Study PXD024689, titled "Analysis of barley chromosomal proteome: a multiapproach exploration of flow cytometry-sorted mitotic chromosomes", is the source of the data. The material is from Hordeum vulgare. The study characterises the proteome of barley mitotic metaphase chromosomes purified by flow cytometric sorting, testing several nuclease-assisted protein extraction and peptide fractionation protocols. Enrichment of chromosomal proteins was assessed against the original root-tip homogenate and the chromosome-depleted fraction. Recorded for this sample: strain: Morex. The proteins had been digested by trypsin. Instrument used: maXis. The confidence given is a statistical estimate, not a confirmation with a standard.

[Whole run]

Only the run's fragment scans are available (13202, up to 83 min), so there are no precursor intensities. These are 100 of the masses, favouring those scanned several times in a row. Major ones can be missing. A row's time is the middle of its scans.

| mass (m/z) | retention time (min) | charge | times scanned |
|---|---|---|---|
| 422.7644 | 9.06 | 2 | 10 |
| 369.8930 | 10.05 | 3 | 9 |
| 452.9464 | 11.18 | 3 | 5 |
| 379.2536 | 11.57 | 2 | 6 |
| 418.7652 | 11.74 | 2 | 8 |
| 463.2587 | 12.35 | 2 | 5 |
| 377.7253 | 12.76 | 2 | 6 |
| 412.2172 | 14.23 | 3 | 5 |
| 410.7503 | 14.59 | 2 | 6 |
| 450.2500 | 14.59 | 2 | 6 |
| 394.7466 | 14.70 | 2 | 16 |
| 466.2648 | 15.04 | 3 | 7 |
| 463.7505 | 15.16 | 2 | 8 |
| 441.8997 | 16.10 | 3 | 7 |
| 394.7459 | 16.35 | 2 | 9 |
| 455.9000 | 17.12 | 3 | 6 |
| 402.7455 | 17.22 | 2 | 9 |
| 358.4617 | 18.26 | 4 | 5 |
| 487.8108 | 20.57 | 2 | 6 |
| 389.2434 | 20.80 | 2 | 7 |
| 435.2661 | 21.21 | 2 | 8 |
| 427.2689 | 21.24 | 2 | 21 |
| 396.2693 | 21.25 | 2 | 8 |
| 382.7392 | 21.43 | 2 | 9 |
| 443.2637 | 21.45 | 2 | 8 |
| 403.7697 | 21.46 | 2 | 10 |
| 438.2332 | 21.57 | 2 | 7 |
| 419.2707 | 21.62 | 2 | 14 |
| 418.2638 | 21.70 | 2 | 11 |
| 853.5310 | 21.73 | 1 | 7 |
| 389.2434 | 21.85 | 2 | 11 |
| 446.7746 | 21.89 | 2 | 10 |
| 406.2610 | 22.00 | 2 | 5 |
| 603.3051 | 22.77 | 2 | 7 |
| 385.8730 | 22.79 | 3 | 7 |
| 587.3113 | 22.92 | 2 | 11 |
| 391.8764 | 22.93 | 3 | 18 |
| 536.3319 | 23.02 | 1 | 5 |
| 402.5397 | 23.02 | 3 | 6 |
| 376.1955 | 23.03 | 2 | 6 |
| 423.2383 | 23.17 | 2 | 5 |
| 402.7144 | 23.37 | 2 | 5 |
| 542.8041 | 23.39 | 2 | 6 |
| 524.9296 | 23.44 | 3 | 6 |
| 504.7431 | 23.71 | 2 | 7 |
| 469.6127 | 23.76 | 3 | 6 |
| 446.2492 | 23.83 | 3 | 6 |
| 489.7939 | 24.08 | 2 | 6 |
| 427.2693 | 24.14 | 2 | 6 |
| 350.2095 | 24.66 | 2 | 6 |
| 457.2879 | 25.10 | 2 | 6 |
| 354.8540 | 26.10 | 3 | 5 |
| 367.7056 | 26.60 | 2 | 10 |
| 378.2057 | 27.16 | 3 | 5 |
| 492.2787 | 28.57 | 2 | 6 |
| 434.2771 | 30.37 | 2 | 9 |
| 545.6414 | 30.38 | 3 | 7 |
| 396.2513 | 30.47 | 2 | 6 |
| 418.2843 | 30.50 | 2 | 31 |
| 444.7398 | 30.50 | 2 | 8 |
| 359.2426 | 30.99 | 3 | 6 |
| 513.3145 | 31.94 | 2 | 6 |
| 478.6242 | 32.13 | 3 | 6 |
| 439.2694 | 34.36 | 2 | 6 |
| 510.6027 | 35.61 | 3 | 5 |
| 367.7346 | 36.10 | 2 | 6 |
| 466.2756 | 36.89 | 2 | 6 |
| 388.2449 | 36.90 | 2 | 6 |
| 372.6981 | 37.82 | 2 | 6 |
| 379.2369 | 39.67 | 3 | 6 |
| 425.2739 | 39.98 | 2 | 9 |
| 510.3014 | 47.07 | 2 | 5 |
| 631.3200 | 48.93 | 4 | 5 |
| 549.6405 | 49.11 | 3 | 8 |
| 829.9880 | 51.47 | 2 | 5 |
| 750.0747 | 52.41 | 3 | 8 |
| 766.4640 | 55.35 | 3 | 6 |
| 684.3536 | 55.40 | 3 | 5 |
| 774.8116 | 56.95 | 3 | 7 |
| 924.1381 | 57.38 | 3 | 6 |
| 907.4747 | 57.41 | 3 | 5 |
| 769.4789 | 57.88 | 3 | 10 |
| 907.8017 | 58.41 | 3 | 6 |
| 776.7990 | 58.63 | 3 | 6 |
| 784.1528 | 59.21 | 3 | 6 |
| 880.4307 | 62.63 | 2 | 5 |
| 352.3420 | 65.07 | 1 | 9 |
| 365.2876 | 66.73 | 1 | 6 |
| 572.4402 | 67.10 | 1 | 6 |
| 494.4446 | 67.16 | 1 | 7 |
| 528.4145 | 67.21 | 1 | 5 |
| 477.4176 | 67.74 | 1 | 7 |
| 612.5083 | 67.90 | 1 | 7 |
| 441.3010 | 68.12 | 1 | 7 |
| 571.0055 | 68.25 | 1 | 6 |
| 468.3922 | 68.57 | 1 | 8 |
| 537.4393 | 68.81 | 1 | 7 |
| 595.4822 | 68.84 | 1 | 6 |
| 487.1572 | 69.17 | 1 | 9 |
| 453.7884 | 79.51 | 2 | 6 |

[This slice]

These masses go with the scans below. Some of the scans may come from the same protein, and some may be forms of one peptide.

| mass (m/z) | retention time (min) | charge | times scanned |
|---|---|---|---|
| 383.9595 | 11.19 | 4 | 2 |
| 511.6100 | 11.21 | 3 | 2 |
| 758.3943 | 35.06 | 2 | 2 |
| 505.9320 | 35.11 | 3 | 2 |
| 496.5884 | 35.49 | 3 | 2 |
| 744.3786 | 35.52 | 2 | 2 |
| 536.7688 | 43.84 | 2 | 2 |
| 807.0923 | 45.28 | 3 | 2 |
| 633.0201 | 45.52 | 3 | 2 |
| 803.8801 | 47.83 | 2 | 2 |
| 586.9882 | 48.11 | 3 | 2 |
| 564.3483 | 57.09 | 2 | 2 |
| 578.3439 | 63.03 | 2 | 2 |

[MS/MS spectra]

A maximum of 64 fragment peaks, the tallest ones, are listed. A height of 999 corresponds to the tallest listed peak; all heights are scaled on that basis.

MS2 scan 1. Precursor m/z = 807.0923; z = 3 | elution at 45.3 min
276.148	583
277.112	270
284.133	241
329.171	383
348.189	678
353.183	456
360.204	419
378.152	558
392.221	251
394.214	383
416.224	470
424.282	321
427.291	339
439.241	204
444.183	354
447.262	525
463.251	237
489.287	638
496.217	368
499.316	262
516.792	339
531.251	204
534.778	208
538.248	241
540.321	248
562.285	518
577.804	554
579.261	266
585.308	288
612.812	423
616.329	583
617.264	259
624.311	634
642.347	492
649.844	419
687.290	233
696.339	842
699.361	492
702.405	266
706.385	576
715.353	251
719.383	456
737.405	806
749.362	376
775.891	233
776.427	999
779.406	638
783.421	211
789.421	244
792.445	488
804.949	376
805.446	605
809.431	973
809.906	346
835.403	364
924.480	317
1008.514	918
Sequence: GVHSDKLPPVMHITDLTMVNSK, probability 0.90
Protein: Ribonuclease (LOC123447219, A0A8I7B6P8)
Ion assignments:
276.148: b3-18
348.189: y3
360.204: b7-18^2
447.262: y4
496.217: b5
562.285: int. PPVMH
624.311: b6
649.844: b12^2
706.385: b13^2
719.383: b7-18
737.405: b7
792.445: y7
1008.514: y9

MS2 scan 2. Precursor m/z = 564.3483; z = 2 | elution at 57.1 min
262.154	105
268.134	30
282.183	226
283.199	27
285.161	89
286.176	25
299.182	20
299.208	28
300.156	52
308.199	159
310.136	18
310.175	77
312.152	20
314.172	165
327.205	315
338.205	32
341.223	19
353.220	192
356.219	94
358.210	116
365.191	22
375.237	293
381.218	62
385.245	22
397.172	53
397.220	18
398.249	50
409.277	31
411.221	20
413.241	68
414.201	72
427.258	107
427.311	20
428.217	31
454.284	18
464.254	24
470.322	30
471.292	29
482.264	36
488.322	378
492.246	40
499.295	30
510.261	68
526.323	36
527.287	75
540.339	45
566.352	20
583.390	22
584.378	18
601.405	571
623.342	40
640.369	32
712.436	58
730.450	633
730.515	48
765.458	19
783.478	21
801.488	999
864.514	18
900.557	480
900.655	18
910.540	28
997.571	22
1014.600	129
Sequence: INVAELLLSR, probability 0.99
Protein: Ribonuclease (LOC123447219, A0A8I7B6P8)
Ion assignments:
262.154: y2
299.208: a3
300.156: int. VAE
310.175: b3-17
314.172: int. AEL
327.205: b3
356.219: int. ELL
358.210: y3-17
375.237: y3
381.218: b4-17
413.241: int. VAEL
414.201: int. NVAE
427.258: int. AELL
471.292: y4-17
488.322: y4
499.295: y9-17^2
510.261: b5-17
527.287: b5
583.390: y5-18
584.378: y5-17
601.405: y5
623.342: b6-17
640.369: b6
712.436: y6-18
730.450: y6
783.478: y7-18
801.488: y7
900.557: y8
997.571: y9-17
1014.600: y9

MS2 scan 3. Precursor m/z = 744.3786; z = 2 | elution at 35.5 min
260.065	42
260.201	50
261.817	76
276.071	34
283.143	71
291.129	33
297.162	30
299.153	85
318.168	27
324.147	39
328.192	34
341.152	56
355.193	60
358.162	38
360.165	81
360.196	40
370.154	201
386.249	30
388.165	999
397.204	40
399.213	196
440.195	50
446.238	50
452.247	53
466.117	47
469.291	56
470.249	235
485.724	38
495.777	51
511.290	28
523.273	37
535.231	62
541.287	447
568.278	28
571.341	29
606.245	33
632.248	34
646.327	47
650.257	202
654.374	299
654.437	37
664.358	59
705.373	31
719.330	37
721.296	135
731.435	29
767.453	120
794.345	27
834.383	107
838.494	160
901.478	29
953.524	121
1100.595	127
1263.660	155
Sequence: SHYFDALLAAHSR, probability 0.99
Protein: Ribonuclease (LOC123447219, A0A8I7B6P8)
Ion assignments:
360.165: a3
370.154: b3-18
388.165: b3
399.213: y3
452.247: y4-18
470.249: y4
523.273: y5-18
535.231: b4
541.287: y5
632.248: b5-18
650.257: b5
654.374: y6
721.296: b6
767.453: y7
834.383: b7
838.494: y8
953.524: y9
1100.595: y10
1263.660: y11

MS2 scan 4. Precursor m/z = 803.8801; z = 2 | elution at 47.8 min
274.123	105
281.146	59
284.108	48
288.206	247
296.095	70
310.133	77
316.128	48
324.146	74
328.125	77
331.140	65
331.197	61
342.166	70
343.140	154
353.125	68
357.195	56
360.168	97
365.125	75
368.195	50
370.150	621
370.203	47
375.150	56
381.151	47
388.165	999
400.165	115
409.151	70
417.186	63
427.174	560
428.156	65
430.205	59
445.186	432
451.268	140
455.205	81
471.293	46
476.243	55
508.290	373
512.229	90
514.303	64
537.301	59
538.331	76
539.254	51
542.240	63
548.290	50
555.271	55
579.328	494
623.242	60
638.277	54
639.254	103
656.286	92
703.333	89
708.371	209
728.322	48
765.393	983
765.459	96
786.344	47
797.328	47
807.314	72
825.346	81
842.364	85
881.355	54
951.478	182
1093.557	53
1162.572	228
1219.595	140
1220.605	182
Sequence: NSWGPNWGEAGYLR, probability 0.99
Protein: Papain-like cysteine proteinase (pap-7, B4ESE9)
Ion assignments:
274.123: int. SW
288.206: y2
331.140: int. SWG
360.168: a3
370.150: b3-18
388.165: b3
427.174: b4-18
428.156: b4-17
445.186: b4
451.268: y3
455.205: int. WGPN
476.243: y8^2
508.290: y4
542.240: b5
579.328: y5
638.277: b6-18
639.254: b6-17
656.286: b6
703.333: y12^2
708.371: y6
765.393: y7
825.346: b7-17
842.364: b7
951.478: y8
1162.572: y10
1219.595: y11
1220.605: y11 iso1

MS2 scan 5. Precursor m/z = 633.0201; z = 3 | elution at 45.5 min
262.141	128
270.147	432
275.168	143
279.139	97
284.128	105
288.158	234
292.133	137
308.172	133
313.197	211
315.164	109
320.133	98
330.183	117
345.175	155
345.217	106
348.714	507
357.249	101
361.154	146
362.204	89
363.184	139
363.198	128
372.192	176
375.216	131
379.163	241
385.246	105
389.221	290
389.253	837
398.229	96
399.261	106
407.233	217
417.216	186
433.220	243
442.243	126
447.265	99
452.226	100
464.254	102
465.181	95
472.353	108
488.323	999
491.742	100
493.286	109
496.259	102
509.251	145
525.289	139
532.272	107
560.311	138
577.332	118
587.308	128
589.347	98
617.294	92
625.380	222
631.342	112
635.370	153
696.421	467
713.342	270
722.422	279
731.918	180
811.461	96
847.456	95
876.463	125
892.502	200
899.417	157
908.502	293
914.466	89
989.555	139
Sequence: LSSFGLDRIPDAHVLTR, probability 0.99
Protein: Ribonuclease (LOC123447219, A0A8I7B6P8)
Ion assignments:
270.147: b3-18
284.128: int. PDA
288.158: b3
292.133: int. SFG
308.172: int. AHV
313.197: y5^2
348.714: y6^2
379.163: int. SSFG
389.253: y3
417.216: b4-18
442.243: int. GLDR
488.323: y4
589.347: y10^2
625.380: y5
696.421: y6
731.918: y13^2
876.463: b8
908.502: y8
989.555: b9

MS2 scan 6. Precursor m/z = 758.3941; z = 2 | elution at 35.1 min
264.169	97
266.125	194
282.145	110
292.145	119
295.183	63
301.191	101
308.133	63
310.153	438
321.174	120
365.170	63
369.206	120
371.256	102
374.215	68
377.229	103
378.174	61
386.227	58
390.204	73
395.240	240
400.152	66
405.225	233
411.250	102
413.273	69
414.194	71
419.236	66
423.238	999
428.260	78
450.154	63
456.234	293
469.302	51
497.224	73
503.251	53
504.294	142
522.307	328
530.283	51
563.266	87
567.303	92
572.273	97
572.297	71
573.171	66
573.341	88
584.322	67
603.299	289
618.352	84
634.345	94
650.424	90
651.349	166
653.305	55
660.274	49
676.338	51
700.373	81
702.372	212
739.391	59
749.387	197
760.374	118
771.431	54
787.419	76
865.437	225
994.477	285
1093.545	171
Sequence: HTAIVEYVFSGHR, probability 0.99
Protein: Ribonuclease (LOC123447219, A0A8I7B6P8)
Ion assignments:
292.145: b3-18
310.153: b3
369.206: y3
395.240: a4
405.225: b4-18
423.238: b4
456.234: y4
504.294: b5-18
522.307: b5
603.299: y5
651.349: b6
702.372: y6
749.387: precursor-18^2
865.437: y7
994.477: y8
1093.545: y9

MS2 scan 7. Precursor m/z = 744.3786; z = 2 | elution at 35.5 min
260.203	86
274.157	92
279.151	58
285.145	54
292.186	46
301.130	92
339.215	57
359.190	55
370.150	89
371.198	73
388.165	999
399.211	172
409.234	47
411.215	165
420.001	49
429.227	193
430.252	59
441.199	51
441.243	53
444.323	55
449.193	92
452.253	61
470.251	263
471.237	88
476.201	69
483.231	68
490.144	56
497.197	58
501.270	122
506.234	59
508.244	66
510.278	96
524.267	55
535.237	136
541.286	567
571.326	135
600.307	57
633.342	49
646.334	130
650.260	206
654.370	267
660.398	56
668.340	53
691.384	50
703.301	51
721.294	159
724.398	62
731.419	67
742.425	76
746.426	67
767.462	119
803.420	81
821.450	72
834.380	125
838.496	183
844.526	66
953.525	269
Same precursor as scan 3 and at about the same time. Shared peaks include that scan's b7, y3, y4, y5, y6, y7, y8 and y9.
Sequence: SHYFDALLAAHSR, probability 0.98
Protein: Ribonuclease (LOC123447219, A0A8I7B6P8)
Ion assignments:
301.130: int. HY
370.150: b3-18
388.165: b3
399.211: y3
470.251: y4
524.267: y5-17
535.237: b4
541.286: y5
650.260: b5
654.370: y6
721.294: b6
767.462: y7
834.380: b7
838.496: y8
953.525: y9

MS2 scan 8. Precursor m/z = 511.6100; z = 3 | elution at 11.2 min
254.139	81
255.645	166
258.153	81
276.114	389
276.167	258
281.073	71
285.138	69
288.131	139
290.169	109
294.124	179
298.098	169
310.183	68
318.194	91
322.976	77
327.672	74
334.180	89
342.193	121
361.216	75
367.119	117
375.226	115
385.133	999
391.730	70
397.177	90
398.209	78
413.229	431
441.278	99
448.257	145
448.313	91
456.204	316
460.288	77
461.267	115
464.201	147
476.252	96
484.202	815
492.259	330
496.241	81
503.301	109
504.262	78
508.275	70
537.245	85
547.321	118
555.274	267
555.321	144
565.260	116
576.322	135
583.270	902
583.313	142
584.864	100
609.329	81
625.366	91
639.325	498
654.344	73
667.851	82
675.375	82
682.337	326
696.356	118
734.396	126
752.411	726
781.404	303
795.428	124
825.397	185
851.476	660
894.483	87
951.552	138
Sequence: VVSC[+57.0215]HVVLEPHTR, probability 0.99
Protein: RRM domain-containing protein (LOC123407403, A0A8I6YSZ9)
Ion assignments:
255.645: y4^2
258.153: y2-18
276.167: y2
298.098: int. C[+57.0215]H
367.119: int. SC[+57.0215]H-18
385.133: int. SC[+57.0215]H
413.229: y3
484.202: int. VSC[+57.0215]H
555.274: a5
565.260: b5-18
583.270: b5
639.325: y5
654.344: a6
667.851: y11^2
682.337: b6
734.396: y6-18
752.411: y6
781.404: b7
851.476: y7
894.483: b8

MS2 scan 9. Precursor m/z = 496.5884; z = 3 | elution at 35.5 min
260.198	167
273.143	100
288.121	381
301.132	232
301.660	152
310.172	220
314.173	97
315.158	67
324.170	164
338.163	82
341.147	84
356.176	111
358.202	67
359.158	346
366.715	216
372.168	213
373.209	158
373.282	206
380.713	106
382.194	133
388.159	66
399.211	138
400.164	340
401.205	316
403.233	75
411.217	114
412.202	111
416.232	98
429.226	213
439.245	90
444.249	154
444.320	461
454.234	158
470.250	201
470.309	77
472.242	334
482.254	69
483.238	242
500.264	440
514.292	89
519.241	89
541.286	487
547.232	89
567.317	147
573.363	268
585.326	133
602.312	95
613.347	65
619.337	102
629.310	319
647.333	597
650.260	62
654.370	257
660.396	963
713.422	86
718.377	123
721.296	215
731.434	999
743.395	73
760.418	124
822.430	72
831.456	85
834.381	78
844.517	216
Same neutral mass as scan 3, in a different charge state and at about the same time. Shared peaks include scan 3's b3, b5, b6, b7, y3, y4, y5 and y6.
Sequence: SHYFDALLAAHSR, probability 0.90
Protein: Ribonuclease (LOC123447219, A0A8I7B6P8)
Ion assignments:
388.159: b3
399.211: y3
470.250: y4
541.286: y5
650.260: b5
654.370: y6
721.296: b6
834.381: b7

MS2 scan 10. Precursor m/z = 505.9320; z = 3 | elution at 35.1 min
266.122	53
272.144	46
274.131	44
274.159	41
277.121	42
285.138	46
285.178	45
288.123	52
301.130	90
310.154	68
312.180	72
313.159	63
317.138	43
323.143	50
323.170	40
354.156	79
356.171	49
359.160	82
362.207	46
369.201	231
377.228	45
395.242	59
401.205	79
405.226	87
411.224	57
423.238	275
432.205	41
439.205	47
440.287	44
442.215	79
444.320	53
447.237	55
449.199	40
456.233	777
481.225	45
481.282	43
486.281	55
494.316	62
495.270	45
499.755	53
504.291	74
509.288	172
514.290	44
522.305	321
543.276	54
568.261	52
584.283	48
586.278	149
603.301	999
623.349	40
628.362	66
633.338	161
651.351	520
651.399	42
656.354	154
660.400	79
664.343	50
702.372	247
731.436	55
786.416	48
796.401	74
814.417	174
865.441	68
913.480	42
Same neutral mass as scan 6, in a different charge state and at about the same time. Shared peaks include that scan's b4, b5, b6, y3, y4, y5, y6 and y7.
Sequence: HTAIVEYVFSGHR, probability 0.99
Protein: Ribonuclease (LOC123447219, A0A8I7B6P8)
Ion assignments:
310.154: b3
312.180: y2
369.201: y3
395.242: a4
405.226: b4-18
423.238: b4
439.205: y4-17
456.233: y4
504.291: b5-18
522.305: b5
586.278: y5-17
603.301: y5
633.338: b6-18
651.351: b6
702.372: y6
786.416: a7
796.401: b7-18
814.417: b7
865.441: y7
913.480: b8

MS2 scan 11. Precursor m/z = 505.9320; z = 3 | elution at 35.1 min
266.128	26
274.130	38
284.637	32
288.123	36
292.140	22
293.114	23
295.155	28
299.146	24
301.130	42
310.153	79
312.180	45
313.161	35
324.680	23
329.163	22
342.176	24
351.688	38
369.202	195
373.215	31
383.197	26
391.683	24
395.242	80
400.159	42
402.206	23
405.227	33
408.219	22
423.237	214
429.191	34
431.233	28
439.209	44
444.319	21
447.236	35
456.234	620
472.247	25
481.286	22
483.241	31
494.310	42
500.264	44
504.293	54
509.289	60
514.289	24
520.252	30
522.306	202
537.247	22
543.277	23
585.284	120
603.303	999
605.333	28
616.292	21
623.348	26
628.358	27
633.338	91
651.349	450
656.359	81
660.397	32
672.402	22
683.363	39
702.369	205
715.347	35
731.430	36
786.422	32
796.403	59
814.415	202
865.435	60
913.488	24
Same precursor as scan 10 and at about the same time. Shared peaks include that scan's b7, b8, y2, y3, y4, y5, y6 and y7.
Sequence: HTAIVEYVFSGHR, probability 0.99
Protein: Ribonuclease (LOC123447219, A0A8I7B6P8)
Ion assignments:
292.140: b3-18
293.114: int. EY
295.155: y2-17
310.153: b3
312.180: y2
351.688: y6^2
369.202: y3
395.242: a4
405.227: b4-18
423.237: b4
429.191: int. FSGH
439.209: y4-17
456.234: y4
494.310: a5
504.293: b5-18
522.306: b5
603.303: y5
633.338: b6-18
651.349: b6
702.369: y6
786.422: a7
796.403: b7-18
814.415: b7
865.435: y7
913.488: b8

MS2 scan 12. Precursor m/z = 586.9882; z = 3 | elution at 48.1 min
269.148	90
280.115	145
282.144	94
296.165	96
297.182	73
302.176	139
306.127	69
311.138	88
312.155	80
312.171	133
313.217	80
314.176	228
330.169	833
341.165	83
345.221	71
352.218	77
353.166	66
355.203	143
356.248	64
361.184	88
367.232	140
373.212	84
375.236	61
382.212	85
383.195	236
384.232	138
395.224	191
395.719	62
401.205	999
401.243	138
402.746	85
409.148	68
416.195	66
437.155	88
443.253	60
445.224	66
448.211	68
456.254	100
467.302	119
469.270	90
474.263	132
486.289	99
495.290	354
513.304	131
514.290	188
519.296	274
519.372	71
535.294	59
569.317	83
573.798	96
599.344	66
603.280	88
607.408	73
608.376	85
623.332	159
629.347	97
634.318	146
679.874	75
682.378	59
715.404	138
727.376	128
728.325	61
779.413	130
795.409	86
Sequence: SLEAIVEQVRDGSTVR, probability 0.99
Protein: Ribonuclease (LOC123447219, A0A8I7B6P8)
Ion assignments:
302.176: a3
312.155: b3-18
330.169: b3
373.212: a4
375.236: y3
383.195: b4-18
395.719: y7^2
401.205: b4
514.290: b5
519.296: y5
573.798: y10^2
623.332: y11^2
634.318: y6
679.874: y12^2
715.404: y13^2

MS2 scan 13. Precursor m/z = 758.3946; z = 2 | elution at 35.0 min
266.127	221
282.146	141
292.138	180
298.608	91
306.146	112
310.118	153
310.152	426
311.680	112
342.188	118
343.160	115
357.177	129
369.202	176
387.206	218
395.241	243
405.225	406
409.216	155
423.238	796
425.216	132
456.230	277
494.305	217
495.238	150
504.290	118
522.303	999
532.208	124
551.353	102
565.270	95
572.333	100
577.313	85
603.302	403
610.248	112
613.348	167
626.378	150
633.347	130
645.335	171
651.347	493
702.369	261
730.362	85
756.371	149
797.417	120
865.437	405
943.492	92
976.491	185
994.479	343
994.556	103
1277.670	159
Same neutral mass as scan 10, in a different charge state and at about the same time. Recurring here: scan 10's b4, b5, b6, y3, y4, y5, y6 and y7.
Sequence: HTAIVEYVFSGHR, probability 0.99
Protein: Ribonuclease (LOC123447219, A0A8I7B6P8)
Ion assignments:
292.138: b3-18
310.152: b3
369.202: y3
395.241: a4
405.225: b4-18
423.238: b4
456.230: y4
504.290: b5-18
522.303: b5
603.302: y5
633.347: b6-18
651.347: b6
702.369: y6
865.437: y7
994.479: y8
1277.670: y11

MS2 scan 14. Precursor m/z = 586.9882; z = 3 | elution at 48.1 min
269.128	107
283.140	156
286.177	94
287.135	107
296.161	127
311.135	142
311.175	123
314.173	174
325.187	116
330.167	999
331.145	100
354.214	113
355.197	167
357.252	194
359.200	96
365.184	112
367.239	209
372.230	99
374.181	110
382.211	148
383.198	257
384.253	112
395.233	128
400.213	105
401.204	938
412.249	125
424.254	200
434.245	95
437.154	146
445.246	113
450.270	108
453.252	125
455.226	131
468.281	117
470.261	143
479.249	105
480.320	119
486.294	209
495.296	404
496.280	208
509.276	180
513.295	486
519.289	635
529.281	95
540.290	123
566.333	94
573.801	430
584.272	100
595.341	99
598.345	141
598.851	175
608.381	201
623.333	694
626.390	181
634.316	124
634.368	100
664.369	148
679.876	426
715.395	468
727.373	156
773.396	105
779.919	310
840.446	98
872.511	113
The same precursor as scan 12 and at about the same time. Recurring here: that scan's b3, b4, y5, y6, y10^2, y11^2, y12^2 and y13^2.
Sequence: SLEAIVEQVRDGSTVR, probability 0.99
Protein: Ribonuclease (LOC123447219, A0A8I7B6P8)
Ion assignments:
296.161: int. LEA-18
314.173: int. LEA
330.167: b3
383.198: b4-18
401.204: b4
445.246: y8^2
470.261: int. IVEQ
496.280: b5-18
509.276: y9^2
519.289: y5
573.801: y10^2
595.341: b6-18
623.333: y11^2
634.316: y6
679.876: y12^2
715.395: y13^2
773.396: y7-17
779.919: y14^2

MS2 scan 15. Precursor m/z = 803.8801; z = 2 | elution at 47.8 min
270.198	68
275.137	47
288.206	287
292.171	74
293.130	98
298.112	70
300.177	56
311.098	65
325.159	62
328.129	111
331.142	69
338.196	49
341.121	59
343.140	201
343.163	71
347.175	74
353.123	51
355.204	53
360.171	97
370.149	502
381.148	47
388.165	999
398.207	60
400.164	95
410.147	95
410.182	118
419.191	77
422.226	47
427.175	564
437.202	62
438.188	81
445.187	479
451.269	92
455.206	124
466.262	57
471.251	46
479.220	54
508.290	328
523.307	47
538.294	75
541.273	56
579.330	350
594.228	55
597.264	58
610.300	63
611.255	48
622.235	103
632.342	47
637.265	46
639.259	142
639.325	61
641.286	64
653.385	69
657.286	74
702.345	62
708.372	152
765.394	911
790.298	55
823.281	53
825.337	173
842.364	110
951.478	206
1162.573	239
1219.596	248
The same precursor as scan 4 and at about the same time. Shared peaks include scan 4's y3, y4, y5, y6, y7, y8, y10 and y11.
Sequence: NSWGPNWGEAGYLR, probability 0.99
Protein: Papain-like cysteine proteinase (pap-7, B4ESE9)
Ion assignments:
288.206: y2
331.142: int. SWG
360.171: a3
388.165: b3
427.175: b4-18
445.187: b4
451.269: y3
455.206: int. WGPN
508.290: y4
579.330: y5
610.300: y11^2
639.259: b6-17
708.372: y6
765.394: y7
825.337: b7-17
842.364: b7
951.478: y8
1162.573: y10
1219.596: y11

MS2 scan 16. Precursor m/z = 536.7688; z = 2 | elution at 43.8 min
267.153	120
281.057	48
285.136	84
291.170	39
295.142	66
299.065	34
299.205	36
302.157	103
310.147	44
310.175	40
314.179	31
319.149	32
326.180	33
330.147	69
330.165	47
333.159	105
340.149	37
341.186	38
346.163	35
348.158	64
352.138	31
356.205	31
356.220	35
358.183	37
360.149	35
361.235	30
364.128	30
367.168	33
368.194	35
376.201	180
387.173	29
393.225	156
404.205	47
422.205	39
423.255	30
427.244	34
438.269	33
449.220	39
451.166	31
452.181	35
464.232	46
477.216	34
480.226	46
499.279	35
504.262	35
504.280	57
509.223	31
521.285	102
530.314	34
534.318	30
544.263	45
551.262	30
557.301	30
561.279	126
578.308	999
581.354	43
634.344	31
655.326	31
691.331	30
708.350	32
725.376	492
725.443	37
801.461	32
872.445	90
Sequence: EAFFGQFAR, probability 0.99
Protein: Peroxidase (LOC123428517, F2DZ09)
Ion assignments:
330.147: b3-18
333.159: int. FGQ
348.158: b3
376.201: y3-17
393.225: y3
477.216: b4-18
480.226: int. FFGQ
504.262: y4-17
521.285: y4
561.279: y5-17
578.308: y5
708.350: y6-17
725.376: y6
872.445: y7

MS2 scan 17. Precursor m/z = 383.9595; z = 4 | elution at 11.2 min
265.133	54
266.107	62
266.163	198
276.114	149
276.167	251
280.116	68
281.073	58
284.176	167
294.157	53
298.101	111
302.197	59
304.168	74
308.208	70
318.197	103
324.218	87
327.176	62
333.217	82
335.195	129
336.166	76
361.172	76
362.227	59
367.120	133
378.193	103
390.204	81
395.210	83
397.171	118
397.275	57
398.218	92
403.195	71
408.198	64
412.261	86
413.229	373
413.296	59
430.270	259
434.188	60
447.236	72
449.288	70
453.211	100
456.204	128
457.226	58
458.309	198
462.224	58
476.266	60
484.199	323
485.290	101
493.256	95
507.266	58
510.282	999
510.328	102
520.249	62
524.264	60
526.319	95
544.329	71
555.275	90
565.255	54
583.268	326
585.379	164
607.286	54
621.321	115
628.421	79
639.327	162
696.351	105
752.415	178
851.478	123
The same neutral mass as scan 8, in a different charge state and at about the same time. The peaks in common include that scan's b5, y2, y3, y5, y6 and y7.
Sequence: VVSC[+57.0215]HVVLEPHTR, probability 0.99
Protein: RRM domain-containing protein (LOC123407403, A0A8I6YSZ9)
Ion assignments:
276.167: y2
397.171: int. C[+57.0215]HV
413.229: y3
449.288: int. HVVL
484.199: int. VSC[+57.0215]H
493.256: y4-17
510.282: y4
555.275: a5
565.255: b5-18
583.268: b5
621.321: y5-18
639.327: y5
752.415: y6
851.478: y7

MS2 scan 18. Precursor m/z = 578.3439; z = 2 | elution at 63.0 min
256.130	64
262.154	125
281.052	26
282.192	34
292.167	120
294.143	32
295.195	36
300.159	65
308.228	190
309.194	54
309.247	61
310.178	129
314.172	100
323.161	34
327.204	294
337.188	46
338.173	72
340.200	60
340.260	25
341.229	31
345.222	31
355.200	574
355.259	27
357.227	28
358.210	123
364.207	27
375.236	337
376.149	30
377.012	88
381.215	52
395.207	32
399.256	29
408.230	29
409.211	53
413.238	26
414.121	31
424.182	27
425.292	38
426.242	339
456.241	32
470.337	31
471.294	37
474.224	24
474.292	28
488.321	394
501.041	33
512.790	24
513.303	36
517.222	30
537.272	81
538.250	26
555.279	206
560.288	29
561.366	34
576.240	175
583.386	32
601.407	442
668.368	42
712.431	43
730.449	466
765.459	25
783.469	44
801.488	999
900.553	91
Compared with scan 2, this peptide measures about 27.99 Da heavier. Recurring here: scan 2's y2, y3, y4, y5, y6, y7 and y8. Moved by the same mass: that scan's b3 to 355.200, b5 to 555.279, b6 to 668.368.
Sequence: [+27.9949]-INVAELLLSR, probability 0.85
Protein: Ribonuclease (LOC123447219, A0A8I7B6P8)
Ion assignments:
256.130: b2
262.154: y2
300.159: int. VAE
314.172: int. AEL
327.204: a3
337.188: b3-18
338.173: b3-17
340.260: int. LLL
355.200: b3
357.227: y3-18
358.210: y3-17
375.236: y3
408.230: b4-18
409.211: b4-17
426.242: b4
471.294: y4-17
488.321: y4
537.272: b5-18
538.250: b5-17
555.279: b5
601.407: y5
668.368: b6
712.431: y6-18
730.449: y6
783.469: y7-18
801.488: y7
900.553: y8

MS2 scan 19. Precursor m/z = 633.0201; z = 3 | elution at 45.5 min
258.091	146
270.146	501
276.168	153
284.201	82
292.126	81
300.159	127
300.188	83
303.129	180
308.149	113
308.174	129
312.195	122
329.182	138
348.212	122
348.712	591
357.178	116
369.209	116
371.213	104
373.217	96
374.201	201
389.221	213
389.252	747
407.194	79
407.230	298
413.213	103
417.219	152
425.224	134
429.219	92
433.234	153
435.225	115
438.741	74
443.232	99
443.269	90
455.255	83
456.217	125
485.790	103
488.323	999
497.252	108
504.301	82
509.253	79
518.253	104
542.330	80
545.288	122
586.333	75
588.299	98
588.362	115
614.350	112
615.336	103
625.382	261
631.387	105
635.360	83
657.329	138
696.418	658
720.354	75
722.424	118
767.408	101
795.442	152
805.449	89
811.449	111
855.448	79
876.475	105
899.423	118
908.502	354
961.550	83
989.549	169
The same precursor as scan 5 and at about the same time. Recurring here: scan 5's b8, b9, y3, y4, y5, y6, y6^2 and y8.
Sequence: LSSFGLDRIPDAHVLTR, probability 0.99
Protein: Ribonuclease (LOC123447219, A0A8I7B6P8)
Ion assignments:
270.146: b3-18
276.168: y2
308.174: int. AHV
348.712: y6^2
389.252: y3
407.230: a4
417.219: b4-18
435.225: b4
438.741: b8^2
488.323: y4
625.382: y5
696.418: y6
720.354: b7
805.449: y14^2
811.449: y7
876.475: b8
908.502: y8
961.550: a9
989.549: b9

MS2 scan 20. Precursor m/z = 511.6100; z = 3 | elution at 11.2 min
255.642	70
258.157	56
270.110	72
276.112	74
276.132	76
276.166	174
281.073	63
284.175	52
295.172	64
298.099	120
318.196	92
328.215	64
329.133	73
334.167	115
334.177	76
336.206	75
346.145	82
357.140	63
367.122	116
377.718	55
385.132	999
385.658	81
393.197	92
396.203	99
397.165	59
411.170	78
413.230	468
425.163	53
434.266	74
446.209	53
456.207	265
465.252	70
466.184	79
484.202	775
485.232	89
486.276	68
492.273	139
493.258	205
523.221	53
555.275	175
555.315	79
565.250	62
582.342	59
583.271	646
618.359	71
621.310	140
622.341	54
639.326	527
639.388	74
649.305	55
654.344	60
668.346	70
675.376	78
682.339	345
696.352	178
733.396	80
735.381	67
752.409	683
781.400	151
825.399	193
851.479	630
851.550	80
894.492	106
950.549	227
Same precursor as scan 8 and at about the same time. The peaks in common include scan 8's b7, b8, y2, y3, y4^2, y5, y6 and y7.
Sequence: VVSC[+57.0215]HVVLEPHTR, probability 0.99
Protein: RRM domain-containing protein (LOC123407403, A0A8I6YSZ9)
Ion assignments:
255.642: y4^2
258.157: y2-18
276.166: y2
298.099: int. C[+57.0215]H
336.206: int. HVV
367.122: int. SC[+57.0215]H-18
385.132: int. SC[+57.0215]H
396.203: y3-17
397.165: int. C[+57.0215]HV
413.230: y3
446.209: b4
484.202: int. VSC[+57.0215]H
492.273: y4-18
493.258: y4-17
555.275: a5
583.271: b5
621.310: y5-18
639.326: y5
654.344: a6
682.339: b6
735.381: y6-17
752.409: y6
781.400: b7
851.479: y7
894.492: b8
950.549: y8

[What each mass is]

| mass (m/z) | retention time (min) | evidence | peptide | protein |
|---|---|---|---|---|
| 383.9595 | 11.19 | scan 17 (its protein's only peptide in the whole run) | VVSC[+57.0215]HVVLEPHTR | RRM domain-containing protein (A0A8I6YSZ9) (rests on one peptide) |
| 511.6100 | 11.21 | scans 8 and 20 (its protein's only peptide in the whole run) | VVSC[+57.0215]HVVLEPHTR | RRM domain-containing protein (A0A8I6YSZ9) (rests on one peptide) |
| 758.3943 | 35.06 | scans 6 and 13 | HTAIVEYVFSGHR | Ribonuclease (A0A8I7B6P8) |
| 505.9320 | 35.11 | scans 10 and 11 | HTAIVEYVFSGHR | Ribonuclease (A0A8I7B6P8) |
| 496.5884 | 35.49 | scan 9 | SHYFDALLAAHSR | Ribonuclease (A0A8I7B6P8) |
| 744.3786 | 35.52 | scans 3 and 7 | SHYFDALLAAHSR | Ribonuclease (A0A8I7B6P8) |
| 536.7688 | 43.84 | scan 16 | EAFFGQFAR | Peroxidase (F2DZ09) |
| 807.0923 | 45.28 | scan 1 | GVHSDKLPPVMHITDLTMVNSK | Ribonuclease (A0A8I7B6P8) |
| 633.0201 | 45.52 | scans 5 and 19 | LSSFGLDRIPDAHVLTR | Ribonuclease (A0A8I7B6P8) |
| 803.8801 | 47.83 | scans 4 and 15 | NSWGPNWGEAGYLR | pap-7 |
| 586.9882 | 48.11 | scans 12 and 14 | SLEAIVEQVRDGSTVR | Ribonuclease (A0A8I7B6P8) |
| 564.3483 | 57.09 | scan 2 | INVAELLLSR | Ribonuclease (A0A8I7B6P8) |
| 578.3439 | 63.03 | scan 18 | [+27.9949]-INVAELLLSR | Ribonuclease (A0A8I7B6P8) |

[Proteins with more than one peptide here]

- Scans 1, 2, 3, 5, 6, 7, 9, 10, 11, 12, 13, 14, 18 and 19: 6 peptides of Ribonuclease (LOC123447219, A0A8I7B6P8). These scans cover residues 184-199, 511-520, 535-547, 554-575, 590-602 and 683-699 of its 989 residues.